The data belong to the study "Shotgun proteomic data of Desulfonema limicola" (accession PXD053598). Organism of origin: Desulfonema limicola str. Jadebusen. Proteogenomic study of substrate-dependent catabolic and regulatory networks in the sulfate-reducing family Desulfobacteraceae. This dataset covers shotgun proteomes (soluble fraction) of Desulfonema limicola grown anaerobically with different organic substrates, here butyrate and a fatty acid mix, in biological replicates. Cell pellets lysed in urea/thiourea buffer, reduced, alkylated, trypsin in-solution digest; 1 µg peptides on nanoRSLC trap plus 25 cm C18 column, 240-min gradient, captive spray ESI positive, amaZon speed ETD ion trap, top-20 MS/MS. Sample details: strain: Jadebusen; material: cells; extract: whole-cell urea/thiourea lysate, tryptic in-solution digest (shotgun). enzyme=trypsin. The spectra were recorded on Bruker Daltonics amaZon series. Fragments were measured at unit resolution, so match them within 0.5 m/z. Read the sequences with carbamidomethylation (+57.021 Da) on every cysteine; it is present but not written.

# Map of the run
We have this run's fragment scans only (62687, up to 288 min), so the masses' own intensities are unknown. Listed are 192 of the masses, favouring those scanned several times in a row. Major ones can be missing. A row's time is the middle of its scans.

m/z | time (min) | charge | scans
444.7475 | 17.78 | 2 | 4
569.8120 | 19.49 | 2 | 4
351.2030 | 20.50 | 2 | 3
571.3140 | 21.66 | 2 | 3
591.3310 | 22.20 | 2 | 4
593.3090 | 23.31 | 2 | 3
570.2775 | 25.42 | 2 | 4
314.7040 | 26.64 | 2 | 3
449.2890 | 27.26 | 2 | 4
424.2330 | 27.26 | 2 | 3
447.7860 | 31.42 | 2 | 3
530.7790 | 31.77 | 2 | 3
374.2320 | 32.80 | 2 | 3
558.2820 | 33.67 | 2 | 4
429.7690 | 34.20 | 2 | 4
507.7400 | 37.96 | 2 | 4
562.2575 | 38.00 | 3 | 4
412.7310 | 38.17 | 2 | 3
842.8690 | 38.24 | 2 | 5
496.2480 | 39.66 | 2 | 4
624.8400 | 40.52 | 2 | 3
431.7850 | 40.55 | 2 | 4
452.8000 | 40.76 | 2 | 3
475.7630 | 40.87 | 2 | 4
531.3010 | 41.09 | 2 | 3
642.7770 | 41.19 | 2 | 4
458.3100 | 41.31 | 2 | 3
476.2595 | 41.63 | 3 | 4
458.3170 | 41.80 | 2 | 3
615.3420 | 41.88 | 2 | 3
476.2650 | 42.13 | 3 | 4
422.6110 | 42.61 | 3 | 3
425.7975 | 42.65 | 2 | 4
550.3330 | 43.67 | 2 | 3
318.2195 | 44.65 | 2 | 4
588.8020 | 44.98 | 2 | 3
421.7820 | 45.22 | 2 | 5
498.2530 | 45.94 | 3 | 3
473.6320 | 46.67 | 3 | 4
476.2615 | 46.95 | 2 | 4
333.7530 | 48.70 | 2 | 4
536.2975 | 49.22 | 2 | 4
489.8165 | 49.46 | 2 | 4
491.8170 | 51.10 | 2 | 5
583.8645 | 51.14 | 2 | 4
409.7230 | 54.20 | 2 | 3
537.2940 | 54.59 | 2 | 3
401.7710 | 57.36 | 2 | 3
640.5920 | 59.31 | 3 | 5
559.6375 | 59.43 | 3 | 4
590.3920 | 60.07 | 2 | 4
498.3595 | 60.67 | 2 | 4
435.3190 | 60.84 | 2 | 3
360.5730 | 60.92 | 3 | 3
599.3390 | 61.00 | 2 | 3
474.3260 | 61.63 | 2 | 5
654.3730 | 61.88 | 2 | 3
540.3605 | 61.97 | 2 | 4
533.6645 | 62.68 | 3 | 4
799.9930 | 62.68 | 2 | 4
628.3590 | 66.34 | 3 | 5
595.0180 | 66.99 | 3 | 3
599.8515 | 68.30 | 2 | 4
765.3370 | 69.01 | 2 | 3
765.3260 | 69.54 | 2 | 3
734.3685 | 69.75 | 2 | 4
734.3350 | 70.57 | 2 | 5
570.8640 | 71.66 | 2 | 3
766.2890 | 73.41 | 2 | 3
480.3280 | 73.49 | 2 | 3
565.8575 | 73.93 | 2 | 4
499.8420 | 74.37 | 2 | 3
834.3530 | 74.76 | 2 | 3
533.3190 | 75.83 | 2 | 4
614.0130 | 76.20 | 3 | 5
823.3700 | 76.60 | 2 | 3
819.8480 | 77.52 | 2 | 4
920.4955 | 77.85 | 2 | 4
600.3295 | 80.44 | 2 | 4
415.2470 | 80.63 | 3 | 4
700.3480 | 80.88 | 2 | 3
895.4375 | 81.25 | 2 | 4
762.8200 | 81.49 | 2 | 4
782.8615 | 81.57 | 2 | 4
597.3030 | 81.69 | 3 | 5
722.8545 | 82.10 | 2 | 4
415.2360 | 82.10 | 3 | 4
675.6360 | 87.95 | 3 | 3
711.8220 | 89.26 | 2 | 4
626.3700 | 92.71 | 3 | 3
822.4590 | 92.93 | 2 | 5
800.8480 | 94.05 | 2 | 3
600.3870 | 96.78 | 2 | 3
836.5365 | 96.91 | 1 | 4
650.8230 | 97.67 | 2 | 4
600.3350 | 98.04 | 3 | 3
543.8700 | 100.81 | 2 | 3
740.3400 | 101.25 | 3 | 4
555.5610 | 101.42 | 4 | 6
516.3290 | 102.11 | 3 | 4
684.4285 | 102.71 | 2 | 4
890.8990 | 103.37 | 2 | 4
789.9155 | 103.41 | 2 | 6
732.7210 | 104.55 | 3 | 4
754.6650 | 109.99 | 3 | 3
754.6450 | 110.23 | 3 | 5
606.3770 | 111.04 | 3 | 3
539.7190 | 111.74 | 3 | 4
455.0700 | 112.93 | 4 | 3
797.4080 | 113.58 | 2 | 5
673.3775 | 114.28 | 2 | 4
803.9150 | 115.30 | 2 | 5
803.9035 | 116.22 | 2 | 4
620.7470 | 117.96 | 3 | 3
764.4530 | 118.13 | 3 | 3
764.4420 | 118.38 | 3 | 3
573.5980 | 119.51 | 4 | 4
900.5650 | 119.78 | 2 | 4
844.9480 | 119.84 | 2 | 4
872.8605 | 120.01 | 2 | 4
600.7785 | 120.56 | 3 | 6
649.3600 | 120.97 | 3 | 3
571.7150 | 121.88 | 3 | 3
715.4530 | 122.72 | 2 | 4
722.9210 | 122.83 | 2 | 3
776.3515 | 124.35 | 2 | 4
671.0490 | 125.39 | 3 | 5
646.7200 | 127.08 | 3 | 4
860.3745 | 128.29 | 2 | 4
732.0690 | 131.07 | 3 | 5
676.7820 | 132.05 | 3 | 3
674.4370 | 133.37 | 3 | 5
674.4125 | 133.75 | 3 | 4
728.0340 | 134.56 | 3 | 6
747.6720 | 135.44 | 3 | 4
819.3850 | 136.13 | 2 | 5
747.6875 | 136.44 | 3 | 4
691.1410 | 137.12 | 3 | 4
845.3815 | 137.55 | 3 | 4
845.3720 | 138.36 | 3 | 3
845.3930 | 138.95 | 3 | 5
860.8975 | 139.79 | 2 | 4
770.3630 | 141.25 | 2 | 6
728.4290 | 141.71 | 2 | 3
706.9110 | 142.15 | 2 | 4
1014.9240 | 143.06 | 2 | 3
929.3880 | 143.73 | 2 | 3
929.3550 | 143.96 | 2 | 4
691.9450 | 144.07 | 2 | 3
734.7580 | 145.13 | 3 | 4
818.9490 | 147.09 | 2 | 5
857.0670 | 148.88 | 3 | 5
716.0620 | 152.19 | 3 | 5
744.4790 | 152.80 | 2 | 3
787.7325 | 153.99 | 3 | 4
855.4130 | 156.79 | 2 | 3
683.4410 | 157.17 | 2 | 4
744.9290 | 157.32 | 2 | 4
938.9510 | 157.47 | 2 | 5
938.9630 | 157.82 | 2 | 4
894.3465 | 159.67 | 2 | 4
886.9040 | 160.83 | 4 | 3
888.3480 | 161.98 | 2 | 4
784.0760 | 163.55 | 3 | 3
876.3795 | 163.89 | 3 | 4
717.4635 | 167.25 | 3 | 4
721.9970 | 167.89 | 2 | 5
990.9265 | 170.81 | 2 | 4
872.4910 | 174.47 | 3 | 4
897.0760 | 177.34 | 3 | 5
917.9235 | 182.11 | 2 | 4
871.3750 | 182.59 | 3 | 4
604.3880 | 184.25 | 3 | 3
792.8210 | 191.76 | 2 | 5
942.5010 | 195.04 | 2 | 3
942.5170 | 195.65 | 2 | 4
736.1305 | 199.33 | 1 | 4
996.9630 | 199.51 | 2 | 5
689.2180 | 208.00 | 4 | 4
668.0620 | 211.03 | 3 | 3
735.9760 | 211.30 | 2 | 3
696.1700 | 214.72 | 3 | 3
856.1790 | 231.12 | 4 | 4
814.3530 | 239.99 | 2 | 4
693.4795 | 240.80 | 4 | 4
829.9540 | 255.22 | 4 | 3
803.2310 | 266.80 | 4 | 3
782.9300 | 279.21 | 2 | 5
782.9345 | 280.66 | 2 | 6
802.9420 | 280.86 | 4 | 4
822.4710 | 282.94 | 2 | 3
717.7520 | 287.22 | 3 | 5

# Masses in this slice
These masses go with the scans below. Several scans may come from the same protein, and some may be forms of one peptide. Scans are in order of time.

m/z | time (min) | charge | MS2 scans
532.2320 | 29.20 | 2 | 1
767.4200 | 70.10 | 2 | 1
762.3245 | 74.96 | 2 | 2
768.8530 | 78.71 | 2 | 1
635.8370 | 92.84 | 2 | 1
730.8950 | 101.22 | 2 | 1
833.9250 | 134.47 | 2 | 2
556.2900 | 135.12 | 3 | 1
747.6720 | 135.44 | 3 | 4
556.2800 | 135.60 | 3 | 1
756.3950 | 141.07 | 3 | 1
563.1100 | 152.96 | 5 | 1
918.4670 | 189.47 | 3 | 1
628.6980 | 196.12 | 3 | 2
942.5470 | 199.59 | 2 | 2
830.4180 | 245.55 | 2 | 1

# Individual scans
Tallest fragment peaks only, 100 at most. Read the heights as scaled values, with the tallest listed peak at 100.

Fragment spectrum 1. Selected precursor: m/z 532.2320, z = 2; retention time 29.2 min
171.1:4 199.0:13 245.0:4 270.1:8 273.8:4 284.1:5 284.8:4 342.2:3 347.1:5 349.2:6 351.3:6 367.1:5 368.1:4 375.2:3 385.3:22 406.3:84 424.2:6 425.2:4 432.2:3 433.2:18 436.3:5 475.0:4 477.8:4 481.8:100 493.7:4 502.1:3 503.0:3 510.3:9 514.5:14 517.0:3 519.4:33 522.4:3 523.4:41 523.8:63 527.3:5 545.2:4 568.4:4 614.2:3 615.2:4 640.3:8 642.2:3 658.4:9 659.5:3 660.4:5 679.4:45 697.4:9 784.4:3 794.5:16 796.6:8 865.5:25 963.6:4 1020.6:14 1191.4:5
Candidates:
  TPADCIGSSR [99%]
Source protein: Sulfite reductase, dissimilatory-type, subunit alpha (dsrA, A0A975GFS2)
Assignments:
  171.1 a2
  199.0 b2
  270.1 b3
  349.2 y3
  385.3 b4
  406.3 y4
  433.2 y8(2+)
  481.8 y9(2+)
  519.4 y5
  523.4 p-H2O(2+)
  527.3 b5-H2O
  545.2 b5
  640.3 b6-H2O
  658.4 b6
  659.5 b6 isotope
  679.4 y6
  697.4 b7-H2O
  784.4 b8-H2O
  794.5 y7
  865.5 y8

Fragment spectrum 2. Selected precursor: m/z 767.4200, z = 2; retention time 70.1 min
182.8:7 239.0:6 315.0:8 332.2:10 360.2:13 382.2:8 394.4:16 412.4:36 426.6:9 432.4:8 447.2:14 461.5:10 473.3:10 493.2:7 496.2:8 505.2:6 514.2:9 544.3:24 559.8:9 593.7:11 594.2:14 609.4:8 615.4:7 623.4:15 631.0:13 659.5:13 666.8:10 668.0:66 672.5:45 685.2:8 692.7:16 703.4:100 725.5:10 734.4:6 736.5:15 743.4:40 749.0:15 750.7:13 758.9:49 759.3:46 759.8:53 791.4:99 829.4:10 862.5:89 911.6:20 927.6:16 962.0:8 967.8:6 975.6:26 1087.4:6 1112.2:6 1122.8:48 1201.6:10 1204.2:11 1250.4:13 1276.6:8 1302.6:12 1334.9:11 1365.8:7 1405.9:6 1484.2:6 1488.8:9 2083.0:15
Candidates:
  KAPDFIAPAYQQGK [99%]
Source protein: Alkyl hydroperoxide reductase C (dnl_49430, A0A975BC08)
Assignments:
  332.2 y3
  394.4 b4-H2O
  412.4 b4
  623.4 y5
  668.0 y12(2+)
  672.5 b6
  703.4 y13(2+)
  725.5 b7-H2O
  743.4 b7
  759.3 p-NH3(2+)
  791.4 y7
  862.5 y8
  911.6 b9
  975.6 y9
  1122.8 y10
  1334.9 y12
  1405.9 y13

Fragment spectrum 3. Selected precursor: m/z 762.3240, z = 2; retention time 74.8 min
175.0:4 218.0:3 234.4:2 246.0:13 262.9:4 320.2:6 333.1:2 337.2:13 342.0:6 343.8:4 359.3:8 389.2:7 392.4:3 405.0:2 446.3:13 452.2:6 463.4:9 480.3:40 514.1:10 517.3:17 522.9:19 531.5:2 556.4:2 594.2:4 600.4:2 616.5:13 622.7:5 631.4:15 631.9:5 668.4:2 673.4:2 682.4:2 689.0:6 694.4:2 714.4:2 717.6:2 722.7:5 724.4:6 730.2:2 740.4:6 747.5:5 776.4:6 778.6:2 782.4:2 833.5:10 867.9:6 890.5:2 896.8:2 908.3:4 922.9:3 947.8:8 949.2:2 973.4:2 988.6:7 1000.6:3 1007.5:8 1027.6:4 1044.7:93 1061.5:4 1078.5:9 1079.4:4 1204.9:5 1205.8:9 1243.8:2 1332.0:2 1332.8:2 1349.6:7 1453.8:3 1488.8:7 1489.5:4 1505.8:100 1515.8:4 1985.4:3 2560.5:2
Candidates:
  FDGCPNGCVASIAR [99%]
Source protein: Sulfite reductase, dissimilatory-type, subunit alpha (dsrA, A0A975GFS2)
Assignments:
  175.0 y1
  246.0 y2
  262.9 b2
  320.2 b3
  359.3 y3
  446.3 y4
  452.2 a4
  480.3 b4
  514.1 y10-H2O(2+)
  517.3 y5
  522.9 y10(2+)
  616.5 y6
  631.4 y12(2+)
  673.4 b6-H2O
  689.0 y13(2+)
  776.4 y7
  833.5 y8
  890.5 b8-H2O
  908.3 b8
  947.8 y9
  1007.5 b9
  1027.6 y10-NH3
  1044.7 y10
  1061.5 b10-NH3
  1078.5 b10
  1079.4 b10 isotope
  1349.6 b13

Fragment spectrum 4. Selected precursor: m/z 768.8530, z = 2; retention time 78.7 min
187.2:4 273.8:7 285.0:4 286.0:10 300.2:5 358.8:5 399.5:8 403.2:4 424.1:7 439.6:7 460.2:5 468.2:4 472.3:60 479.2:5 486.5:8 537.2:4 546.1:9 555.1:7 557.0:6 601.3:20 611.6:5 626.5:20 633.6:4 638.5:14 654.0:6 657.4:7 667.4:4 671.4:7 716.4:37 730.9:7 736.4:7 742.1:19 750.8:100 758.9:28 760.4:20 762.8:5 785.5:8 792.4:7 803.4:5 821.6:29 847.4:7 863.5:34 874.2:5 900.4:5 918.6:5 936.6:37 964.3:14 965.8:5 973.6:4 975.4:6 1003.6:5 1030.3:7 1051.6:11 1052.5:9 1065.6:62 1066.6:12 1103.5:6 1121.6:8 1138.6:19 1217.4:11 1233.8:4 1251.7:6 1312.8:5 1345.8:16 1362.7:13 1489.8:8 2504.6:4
Candidates:
  GEVISSTFDEPAER [99%]
Source protein: Transcription termination factor Rho (rho, A0A975BBW6)
Assignments:
  187.2 b2
  286.0 b3
  399.5 b4
  468.2 b5-H2O
  472.3 y4
  486.5 b5
  601.3 y5
  626.5 y11(2+)
  657.4 b7-NH3
  716.4 y6
  803.4 b8-H2O
  821.6 b8
  863.5 y7
  918.6 b9-H2O
  936.6 b9
  964.3 y8
  1051.6 y9
  1052.5 y9 isotope
  1065.6 b10
  1066.6 b10 isotope
  1121.6 y10-NH3
  1138.6 y10
  1251.7 y11
  1362.7 b13

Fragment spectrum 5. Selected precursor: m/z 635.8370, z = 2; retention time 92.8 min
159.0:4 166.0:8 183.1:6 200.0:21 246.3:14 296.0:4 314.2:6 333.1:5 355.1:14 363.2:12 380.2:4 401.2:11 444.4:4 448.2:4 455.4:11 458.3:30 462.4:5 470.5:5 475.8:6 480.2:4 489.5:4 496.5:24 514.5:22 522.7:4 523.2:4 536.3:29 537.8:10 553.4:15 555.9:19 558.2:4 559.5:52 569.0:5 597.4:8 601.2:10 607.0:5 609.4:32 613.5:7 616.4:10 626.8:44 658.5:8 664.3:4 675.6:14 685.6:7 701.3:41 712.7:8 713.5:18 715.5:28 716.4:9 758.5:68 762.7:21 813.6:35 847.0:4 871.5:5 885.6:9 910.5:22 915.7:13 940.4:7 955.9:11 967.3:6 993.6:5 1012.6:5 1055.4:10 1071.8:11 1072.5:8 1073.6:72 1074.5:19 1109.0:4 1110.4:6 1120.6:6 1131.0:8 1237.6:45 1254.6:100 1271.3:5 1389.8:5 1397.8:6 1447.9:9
Candidates:
  LLEVTGVTPDAR [99%]
Source protein: Sulfite reductase, dissimilatory-type, subunit alpha (dsrA, A0A975GFS2)
Assignments:
  246.3 y2
  455.4 b4
  458.3 y4
  559.5 y5
  613.5 b6
  626.8 p-H2O(2+)
  658.5 y6
  712.7 b7
  715.5 y7
  716.4 y7 isotope
  813.6 b8
  910.5 b9
  915.7 y9

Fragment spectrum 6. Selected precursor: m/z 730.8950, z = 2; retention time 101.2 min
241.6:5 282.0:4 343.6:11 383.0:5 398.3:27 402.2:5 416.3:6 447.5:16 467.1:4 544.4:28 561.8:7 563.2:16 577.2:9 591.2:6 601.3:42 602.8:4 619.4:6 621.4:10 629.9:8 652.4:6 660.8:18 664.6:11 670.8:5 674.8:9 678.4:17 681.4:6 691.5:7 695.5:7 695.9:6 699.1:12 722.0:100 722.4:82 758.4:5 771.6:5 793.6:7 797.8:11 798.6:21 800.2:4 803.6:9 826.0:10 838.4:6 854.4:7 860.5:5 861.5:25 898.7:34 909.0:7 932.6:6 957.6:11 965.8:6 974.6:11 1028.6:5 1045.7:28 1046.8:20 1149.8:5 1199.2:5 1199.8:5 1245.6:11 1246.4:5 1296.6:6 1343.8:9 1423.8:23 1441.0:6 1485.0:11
Candidates:
  SQTVFTPVPEIDK [99%]
Source protein: CobQ/CobB/MinD/ParA nucleotide binding domain-containing protein (dnl_53010, A0A975BCZ2)
Assignments:
  398.3 b4-H2O
  416.3 b4
  563.2 b5
  601.3 y5
  664.6 b6
  722.0 p-H2O(2+)
  797.8 y7
  860.5 b8
  898.7 y8
  957.6 b9
  1028.6 y9-NH3
  1045.7 y9
  1046.8 y9 isotope
  1199.8 b11
  1245.6 y11
  1246.4 y11 isotope
  1296.6 b12-H2O

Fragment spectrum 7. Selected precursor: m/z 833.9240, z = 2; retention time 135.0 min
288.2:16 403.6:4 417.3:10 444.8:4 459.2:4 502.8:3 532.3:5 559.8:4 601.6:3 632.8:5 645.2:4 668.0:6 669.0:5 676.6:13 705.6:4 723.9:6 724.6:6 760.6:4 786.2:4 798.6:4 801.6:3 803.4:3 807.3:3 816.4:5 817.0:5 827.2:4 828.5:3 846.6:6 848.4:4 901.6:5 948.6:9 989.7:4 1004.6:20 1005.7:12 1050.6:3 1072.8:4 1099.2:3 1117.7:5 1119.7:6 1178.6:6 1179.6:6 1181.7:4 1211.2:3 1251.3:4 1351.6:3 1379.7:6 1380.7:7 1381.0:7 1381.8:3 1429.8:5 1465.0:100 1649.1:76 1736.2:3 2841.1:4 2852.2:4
Candidates:
  SDLSFIGTWKDEIR [99%]
Source protein: Sulfite reductase, dissimilatory-type, subunit alpha (dsrA, A0A975GFS2)
Assignments:
  288.2 y2 or a3
  417.3 y3
  502.8 y8(2+)
  632.8 y10(2+)
  645.2 b6-H2O
  676.6 y11(2+)
  723.9 y12-H2O(2+)
  803.4 b8-H2O
  828.5 y6-H2O
  846.6 y6
  989.7 b9-H2O
  1004.6 y8
  1005.7 y8 isotope
  1379.7 b12
  1465.0 y12

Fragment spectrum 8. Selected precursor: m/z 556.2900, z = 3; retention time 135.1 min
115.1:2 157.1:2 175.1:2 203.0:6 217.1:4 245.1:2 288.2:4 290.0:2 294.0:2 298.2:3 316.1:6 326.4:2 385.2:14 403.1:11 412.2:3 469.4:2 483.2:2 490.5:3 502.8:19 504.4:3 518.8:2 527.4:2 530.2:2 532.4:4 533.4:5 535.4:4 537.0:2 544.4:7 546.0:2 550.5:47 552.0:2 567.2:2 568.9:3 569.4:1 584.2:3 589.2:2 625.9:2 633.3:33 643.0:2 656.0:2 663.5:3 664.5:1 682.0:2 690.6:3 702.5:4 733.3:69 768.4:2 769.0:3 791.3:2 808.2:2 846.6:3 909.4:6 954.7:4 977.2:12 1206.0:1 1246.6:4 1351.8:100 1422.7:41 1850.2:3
Candidates:
  SDLSFIGTWKDEIR [99%]
Source protein: Sulfite reductase, dissimilatory-type, subunit alpha (dsrA, A0A975GFS2)
Assignments:
  203.0 b2
  298.2 b3-H2O
  316.1 b3
  385.2 b4-H2O
  403.1 b4
  502.8 y8(2+)
  504.4 b9(2+)
  527.4 y13(3+)
  663.5 b6
  664.5 b6 isotope
  690.6 b12(2+)
  702.5 b7-H2O
  733.3 y12(2+)
  846.6 y6
  1246.6 y10-H2O
  1351.8 y11

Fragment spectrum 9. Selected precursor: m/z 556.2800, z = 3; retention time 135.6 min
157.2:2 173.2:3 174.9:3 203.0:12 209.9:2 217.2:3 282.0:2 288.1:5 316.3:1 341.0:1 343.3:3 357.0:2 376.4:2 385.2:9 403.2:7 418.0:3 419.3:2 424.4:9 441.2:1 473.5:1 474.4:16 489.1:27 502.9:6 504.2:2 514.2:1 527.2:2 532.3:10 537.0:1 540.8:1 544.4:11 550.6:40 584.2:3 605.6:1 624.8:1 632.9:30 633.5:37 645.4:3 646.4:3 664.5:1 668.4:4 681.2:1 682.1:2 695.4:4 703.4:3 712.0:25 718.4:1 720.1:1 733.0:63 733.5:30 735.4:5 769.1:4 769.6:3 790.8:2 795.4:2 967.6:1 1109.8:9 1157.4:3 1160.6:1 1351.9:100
Same precursor as scan 8 and at about the same time. Recurring here: scan 8's b2, b4, y8(2+), y11 and y12(2+).
Candidates:
  SDLSFIGTWKDEIR [99%]
Source protein: Sulfite reductase, dissimilatory-type, subunit alpha (dsrA, A0A975GFS2)
Assignments:
  203.0 b2
  385.2 b4-H2O
  403.2 b4
  474.4 y7(2+)
  489.1 y12(3+)
  502.9 y8(2+)
  532.3 y4
  550.6 p-H2O(3+)
  632.9 y10(2+)
  645.4 b6-H2O
  733.0 y12(2+)
  790.8 y13(2+)
  1351.9 y11

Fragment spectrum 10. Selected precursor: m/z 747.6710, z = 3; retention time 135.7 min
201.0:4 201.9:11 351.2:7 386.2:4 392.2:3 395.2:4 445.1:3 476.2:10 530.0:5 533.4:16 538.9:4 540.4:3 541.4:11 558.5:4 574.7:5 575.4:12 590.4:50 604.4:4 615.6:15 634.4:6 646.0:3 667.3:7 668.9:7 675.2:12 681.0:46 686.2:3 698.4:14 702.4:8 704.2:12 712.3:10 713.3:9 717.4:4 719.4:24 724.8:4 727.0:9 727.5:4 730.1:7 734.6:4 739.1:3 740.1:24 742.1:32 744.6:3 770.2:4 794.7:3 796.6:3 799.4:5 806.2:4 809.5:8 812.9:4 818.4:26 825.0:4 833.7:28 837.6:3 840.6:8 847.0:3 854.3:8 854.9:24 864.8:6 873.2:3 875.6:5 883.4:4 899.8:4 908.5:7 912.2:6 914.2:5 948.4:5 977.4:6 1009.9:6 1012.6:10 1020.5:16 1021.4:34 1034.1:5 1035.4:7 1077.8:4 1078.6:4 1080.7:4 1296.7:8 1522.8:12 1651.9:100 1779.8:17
Candidates:
  SNPYIFWKEEEVEGGWDR [99%]
Source protein: Sulfite reductase, dissimilatory-type, subunit alpha (dsrA, A0A975GFS2)
Assignments:
  201.9 b2
  476.2 y3
  533.4 y4
  538.9 y9(2+)
  575.4 b5
  590.4 y5
  667.3 y11(2+)
  681.0 y16(3+)
  702.4 y6-NH3
  704.2 b11-NH3(2+) or b6-H2O
  712.3 b11(2+)
  719.4 y6
  742.1 p-H2O(3+)
  818.4 y7
  854.9 b14(2+)
  883.4 b15(2+)
  908.5 b7
  1020.5 y16(2+)
  1034.1 b17(2+)
  1077.8 y17(2+)
  1522.8 b12
  1651.9 b13
  1779.8 y14

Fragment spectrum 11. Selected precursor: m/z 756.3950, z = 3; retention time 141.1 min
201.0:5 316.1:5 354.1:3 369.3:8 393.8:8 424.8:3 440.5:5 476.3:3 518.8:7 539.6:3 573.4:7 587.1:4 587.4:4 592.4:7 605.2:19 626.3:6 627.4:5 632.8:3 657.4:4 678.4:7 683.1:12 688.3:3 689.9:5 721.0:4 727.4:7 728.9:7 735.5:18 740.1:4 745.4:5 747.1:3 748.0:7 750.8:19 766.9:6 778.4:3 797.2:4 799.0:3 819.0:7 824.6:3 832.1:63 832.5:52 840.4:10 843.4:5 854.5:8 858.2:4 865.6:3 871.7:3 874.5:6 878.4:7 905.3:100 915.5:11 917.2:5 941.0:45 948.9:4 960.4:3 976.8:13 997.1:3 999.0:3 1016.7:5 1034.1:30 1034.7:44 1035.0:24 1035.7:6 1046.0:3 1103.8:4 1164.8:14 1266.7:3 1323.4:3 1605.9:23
Candidates:
  SLDAAFGQIISGAGDKPYSITR [99%]
Source protein: Cupin 2 domain-containing protein (dnl_30040, A0A975B8E3)
Assignments:
  201.0 b2
  316.1 b3
  369.3 b4-H2O
  476.3 y4
  587.4 b6-H2O
  605.2 b6
  626.3 y12(2+)
  683.1 y13(2+)
  750.8 p-H2O(3+)
  832.1 y16(2+)
  905.3 y17(2+)
  941.0 y18(2+)
  976.8 y19(2+)
  1016.7 b10
  1034.1 y20(2+)
  1103.8 b11
  1164.8 y11
  1605.9 y15

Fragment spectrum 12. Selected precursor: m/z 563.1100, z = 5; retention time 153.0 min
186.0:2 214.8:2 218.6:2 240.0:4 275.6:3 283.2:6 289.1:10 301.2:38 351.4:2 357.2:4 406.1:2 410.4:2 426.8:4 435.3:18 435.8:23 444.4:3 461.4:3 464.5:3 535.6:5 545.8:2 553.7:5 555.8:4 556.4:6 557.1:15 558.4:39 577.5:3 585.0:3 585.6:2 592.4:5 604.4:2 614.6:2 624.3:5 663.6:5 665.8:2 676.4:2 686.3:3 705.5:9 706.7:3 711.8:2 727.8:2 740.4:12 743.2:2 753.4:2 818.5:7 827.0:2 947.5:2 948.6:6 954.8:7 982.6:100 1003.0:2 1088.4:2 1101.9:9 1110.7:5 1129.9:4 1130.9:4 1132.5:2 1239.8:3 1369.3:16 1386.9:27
Candidates:
  AYNSVVPPSGKILSGGVDSNALQRPKR selected as M+1 [30%]
Source protein: Transcription termination factor Rho (rho, A0A975BBW6), if the peptide is right
Assignments:
  435.3 y7(2+)
  556.4 y4
  743.2 y14(2+)
  948.6 y18(2+)
  982.6 y8

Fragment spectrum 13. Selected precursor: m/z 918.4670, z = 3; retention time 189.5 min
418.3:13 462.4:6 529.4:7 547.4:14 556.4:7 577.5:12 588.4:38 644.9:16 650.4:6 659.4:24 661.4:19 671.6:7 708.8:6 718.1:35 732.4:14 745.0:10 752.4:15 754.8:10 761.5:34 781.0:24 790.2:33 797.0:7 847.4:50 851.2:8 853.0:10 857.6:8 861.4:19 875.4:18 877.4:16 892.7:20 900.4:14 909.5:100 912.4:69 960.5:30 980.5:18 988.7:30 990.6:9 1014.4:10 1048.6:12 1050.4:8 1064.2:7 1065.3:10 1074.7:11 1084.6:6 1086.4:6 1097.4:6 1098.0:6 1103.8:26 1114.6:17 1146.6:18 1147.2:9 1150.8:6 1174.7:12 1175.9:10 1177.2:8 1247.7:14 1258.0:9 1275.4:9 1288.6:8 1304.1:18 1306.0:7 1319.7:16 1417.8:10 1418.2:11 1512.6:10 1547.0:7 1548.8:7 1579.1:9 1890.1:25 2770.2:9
Candidates:
  MKHETPLLNQLESGPWPSFVSDLK [99%]
Source protein: Sulfite reductase, dissimilatory-type, subunit alpha (dsrA, A0A975GFS2)
Assignments:
  462.4 y4
  588.4 y10(2+)
  708.8 b12-H2O(2+)
  718.1 b12(2+)
  752.4 b13-H2O(2+)
  761.5 b13(2+)
  781.0 b14-H2O(2+)
  790.2 b14(2+)
  875.4 y8-NH3
  892.7 y8
  912.4 p-H2O(3+)
  980.5 b17(2+)
  1014.4 b18-H2O(2+)
  1064.2 y19(2+)
  1097.4 b19(2+)
  1114.6 y20(2+)
  1146.6 b20(2+)
  1174.7 b10-H2O
  1175.9 b10-H2O isotope
  1247.7 b22(2+) or y22(2+)
  1288.6 b11-NH3
  1304.1 b23(2+)
  1306.0 b11
  1319.7 y12

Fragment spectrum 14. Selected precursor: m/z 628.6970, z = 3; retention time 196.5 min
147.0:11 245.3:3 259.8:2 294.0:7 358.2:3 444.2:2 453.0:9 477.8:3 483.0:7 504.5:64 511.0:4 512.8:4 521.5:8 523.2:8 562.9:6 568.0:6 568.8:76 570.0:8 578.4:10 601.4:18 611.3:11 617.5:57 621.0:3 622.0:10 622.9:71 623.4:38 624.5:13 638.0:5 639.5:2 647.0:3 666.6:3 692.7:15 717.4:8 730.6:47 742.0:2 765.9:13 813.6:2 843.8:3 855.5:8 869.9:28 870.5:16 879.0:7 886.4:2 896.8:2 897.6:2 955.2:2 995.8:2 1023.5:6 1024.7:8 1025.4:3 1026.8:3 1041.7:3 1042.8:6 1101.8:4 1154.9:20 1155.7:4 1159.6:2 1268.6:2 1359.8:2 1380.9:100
Candidates:
  APILDGAQMGSLLIPFIK [99%]
Source protein: Sulfite reductase, dissimilatory-type, subunit alpha (dsrA, A0A975GFS2)
Assignments:
  147.0 y1
  477.8 b10(2+)
  504.5 y4
  521.5 b11(2+)
  568.8 b12-H2O(2+)
  617.5 y5
  622.9 p-H2O(3+)
  730.6 y6
  843.8 y7
  869.9 b17(2+)
  1023.5 b11-H2O
  1024.7 b11-NH3
  1041.7 b11
  1101.8 y10-NH3
  1154.9 b12
  1155.7 b12 isotope
  1380.9 b14

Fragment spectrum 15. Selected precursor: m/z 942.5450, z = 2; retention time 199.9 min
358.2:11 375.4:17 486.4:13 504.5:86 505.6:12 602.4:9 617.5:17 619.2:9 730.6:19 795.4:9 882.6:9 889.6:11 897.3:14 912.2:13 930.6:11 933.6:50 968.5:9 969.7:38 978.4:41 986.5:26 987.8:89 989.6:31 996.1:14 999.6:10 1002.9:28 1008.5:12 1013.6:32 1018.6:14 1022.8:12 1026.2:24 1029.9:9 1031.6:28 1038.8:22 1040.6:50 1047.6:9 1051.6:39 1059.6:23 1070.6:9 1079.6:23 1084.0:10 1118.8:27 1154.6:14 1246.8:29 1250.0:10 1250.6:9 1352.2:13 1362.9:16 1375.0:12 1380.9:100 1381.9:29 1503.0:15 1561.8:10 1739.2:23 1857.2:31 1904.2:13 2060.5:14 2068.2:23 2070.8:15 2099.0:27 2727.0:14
The same neutral mass as scan 14, at another charge, but 3 min later. The peaks in common include scan 14's b12, b14, y4, y5 and y6.
Candidates:
  APILDGAQMGSLLIPFIK [90%]
Source protein: Sulfite reductase, dissimilatory-type, subunit alpha (dsrA, A0A975GFS2)
Assignments:
  486.4 y4-H2O
  504.5 y4
  505.6 y4 isotope
  617.5 y5
  730.6 y6
  930.6 y8
  933.6 p-H2O(2+)
  987.8 y9
  1118.8 y10
  1154.6 b12
  1246.8 y11
  1362.9 b14-H2O
  1375.0 y13
  1380.9 b14
  1381.9 b14 isotope

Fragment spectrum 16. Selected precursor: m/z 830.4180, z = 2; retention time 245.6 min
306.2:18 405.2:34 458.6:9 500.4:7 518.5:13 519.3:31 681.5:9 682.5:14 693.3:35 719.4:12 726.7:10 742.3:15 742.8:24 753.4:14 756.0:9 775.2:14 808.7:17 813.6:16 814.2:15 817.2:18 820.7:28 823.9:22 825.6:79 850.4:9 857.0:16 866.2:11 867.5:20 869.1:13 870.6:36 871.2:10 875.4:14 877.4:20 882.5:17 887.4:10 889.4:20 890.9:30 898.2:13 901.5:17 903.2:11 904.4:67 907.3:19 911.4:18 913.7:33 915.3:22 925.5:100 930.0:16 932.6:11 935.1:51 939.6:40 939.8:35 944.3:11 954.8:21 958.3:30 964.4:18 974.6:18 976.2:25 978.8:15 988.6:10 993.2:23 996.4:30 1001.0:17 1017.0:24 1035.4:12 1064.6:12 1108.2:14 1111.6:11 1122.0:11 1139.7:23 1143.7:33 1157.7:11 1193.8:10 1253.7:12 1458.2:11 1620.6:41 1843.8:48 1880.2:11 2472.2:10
Candidates: no reliable match

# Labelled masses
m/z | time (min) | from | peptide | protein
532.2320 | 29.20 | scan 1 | TPADCIGSSR | dsrA
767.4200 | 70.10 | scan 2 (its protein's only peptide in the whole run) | KAPDFIAPAYQQGK | Alkyl hydroperoxide reductase C (A0A975BC08) (rests on one peptide)
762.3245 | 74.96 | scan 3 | FDGCPNGCVASIAR | dsrA
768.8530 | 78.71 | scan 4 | GEVISSTFDEPAER | rho
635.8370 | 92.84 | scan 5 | LLEVTGVTPDAR | dsrA
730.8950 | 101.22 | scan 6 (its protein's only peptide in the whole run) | SQTVFTPVPEIDK | CobQ/CobB/MinD/ParA nucleotide binding domain-containing protein (A0A975BCZ2) (rests on one peptide)
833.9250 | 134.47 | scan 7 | SDLSFIGTWKDEIR | dsrA
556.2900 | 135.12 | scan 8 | SDLSFIGTWKDEIR | dsrA
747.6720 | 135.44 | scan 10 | SNPYIFWKEEEVEGGWDR | dsrA
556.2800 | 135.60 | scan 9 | SDLSFIGTWKDEIR | dsrA
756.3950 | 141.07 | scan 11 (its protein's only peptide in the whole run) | SLDAAFGQIISGAGDKPYSITR | Cupin 2 domain-containing protein (A0A975B8E3) (rests on one peptide)
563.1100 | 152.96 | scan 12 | AYNSVVPPSGKILSGGVDSNALQRPKR selected as M+1 (only a guess) | rho, if the peptide is right
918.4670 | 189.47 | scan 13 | MKHETPLLNQLESGPWPSFVSDLK | dsrA
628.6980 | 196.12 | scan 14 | APILDGAQMGSLLIPFIK | dsrA
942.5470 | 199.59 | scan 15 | APILDGAQMGSLLIPFIK | dsrA
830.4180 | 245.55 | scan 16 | unknown | -

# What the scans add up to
- Scans 1, 3, 5, 7, 8, 9, 10, 13, 14 and 15: 7 peptides of Sulfite reductase, dissimilatory-type, subunit alpha (dsrA, A0A975GFS2). These scans cover residues 1-24, 172-181, 217-244, 332-349, 390-401 and 408-425 of its 436 residues.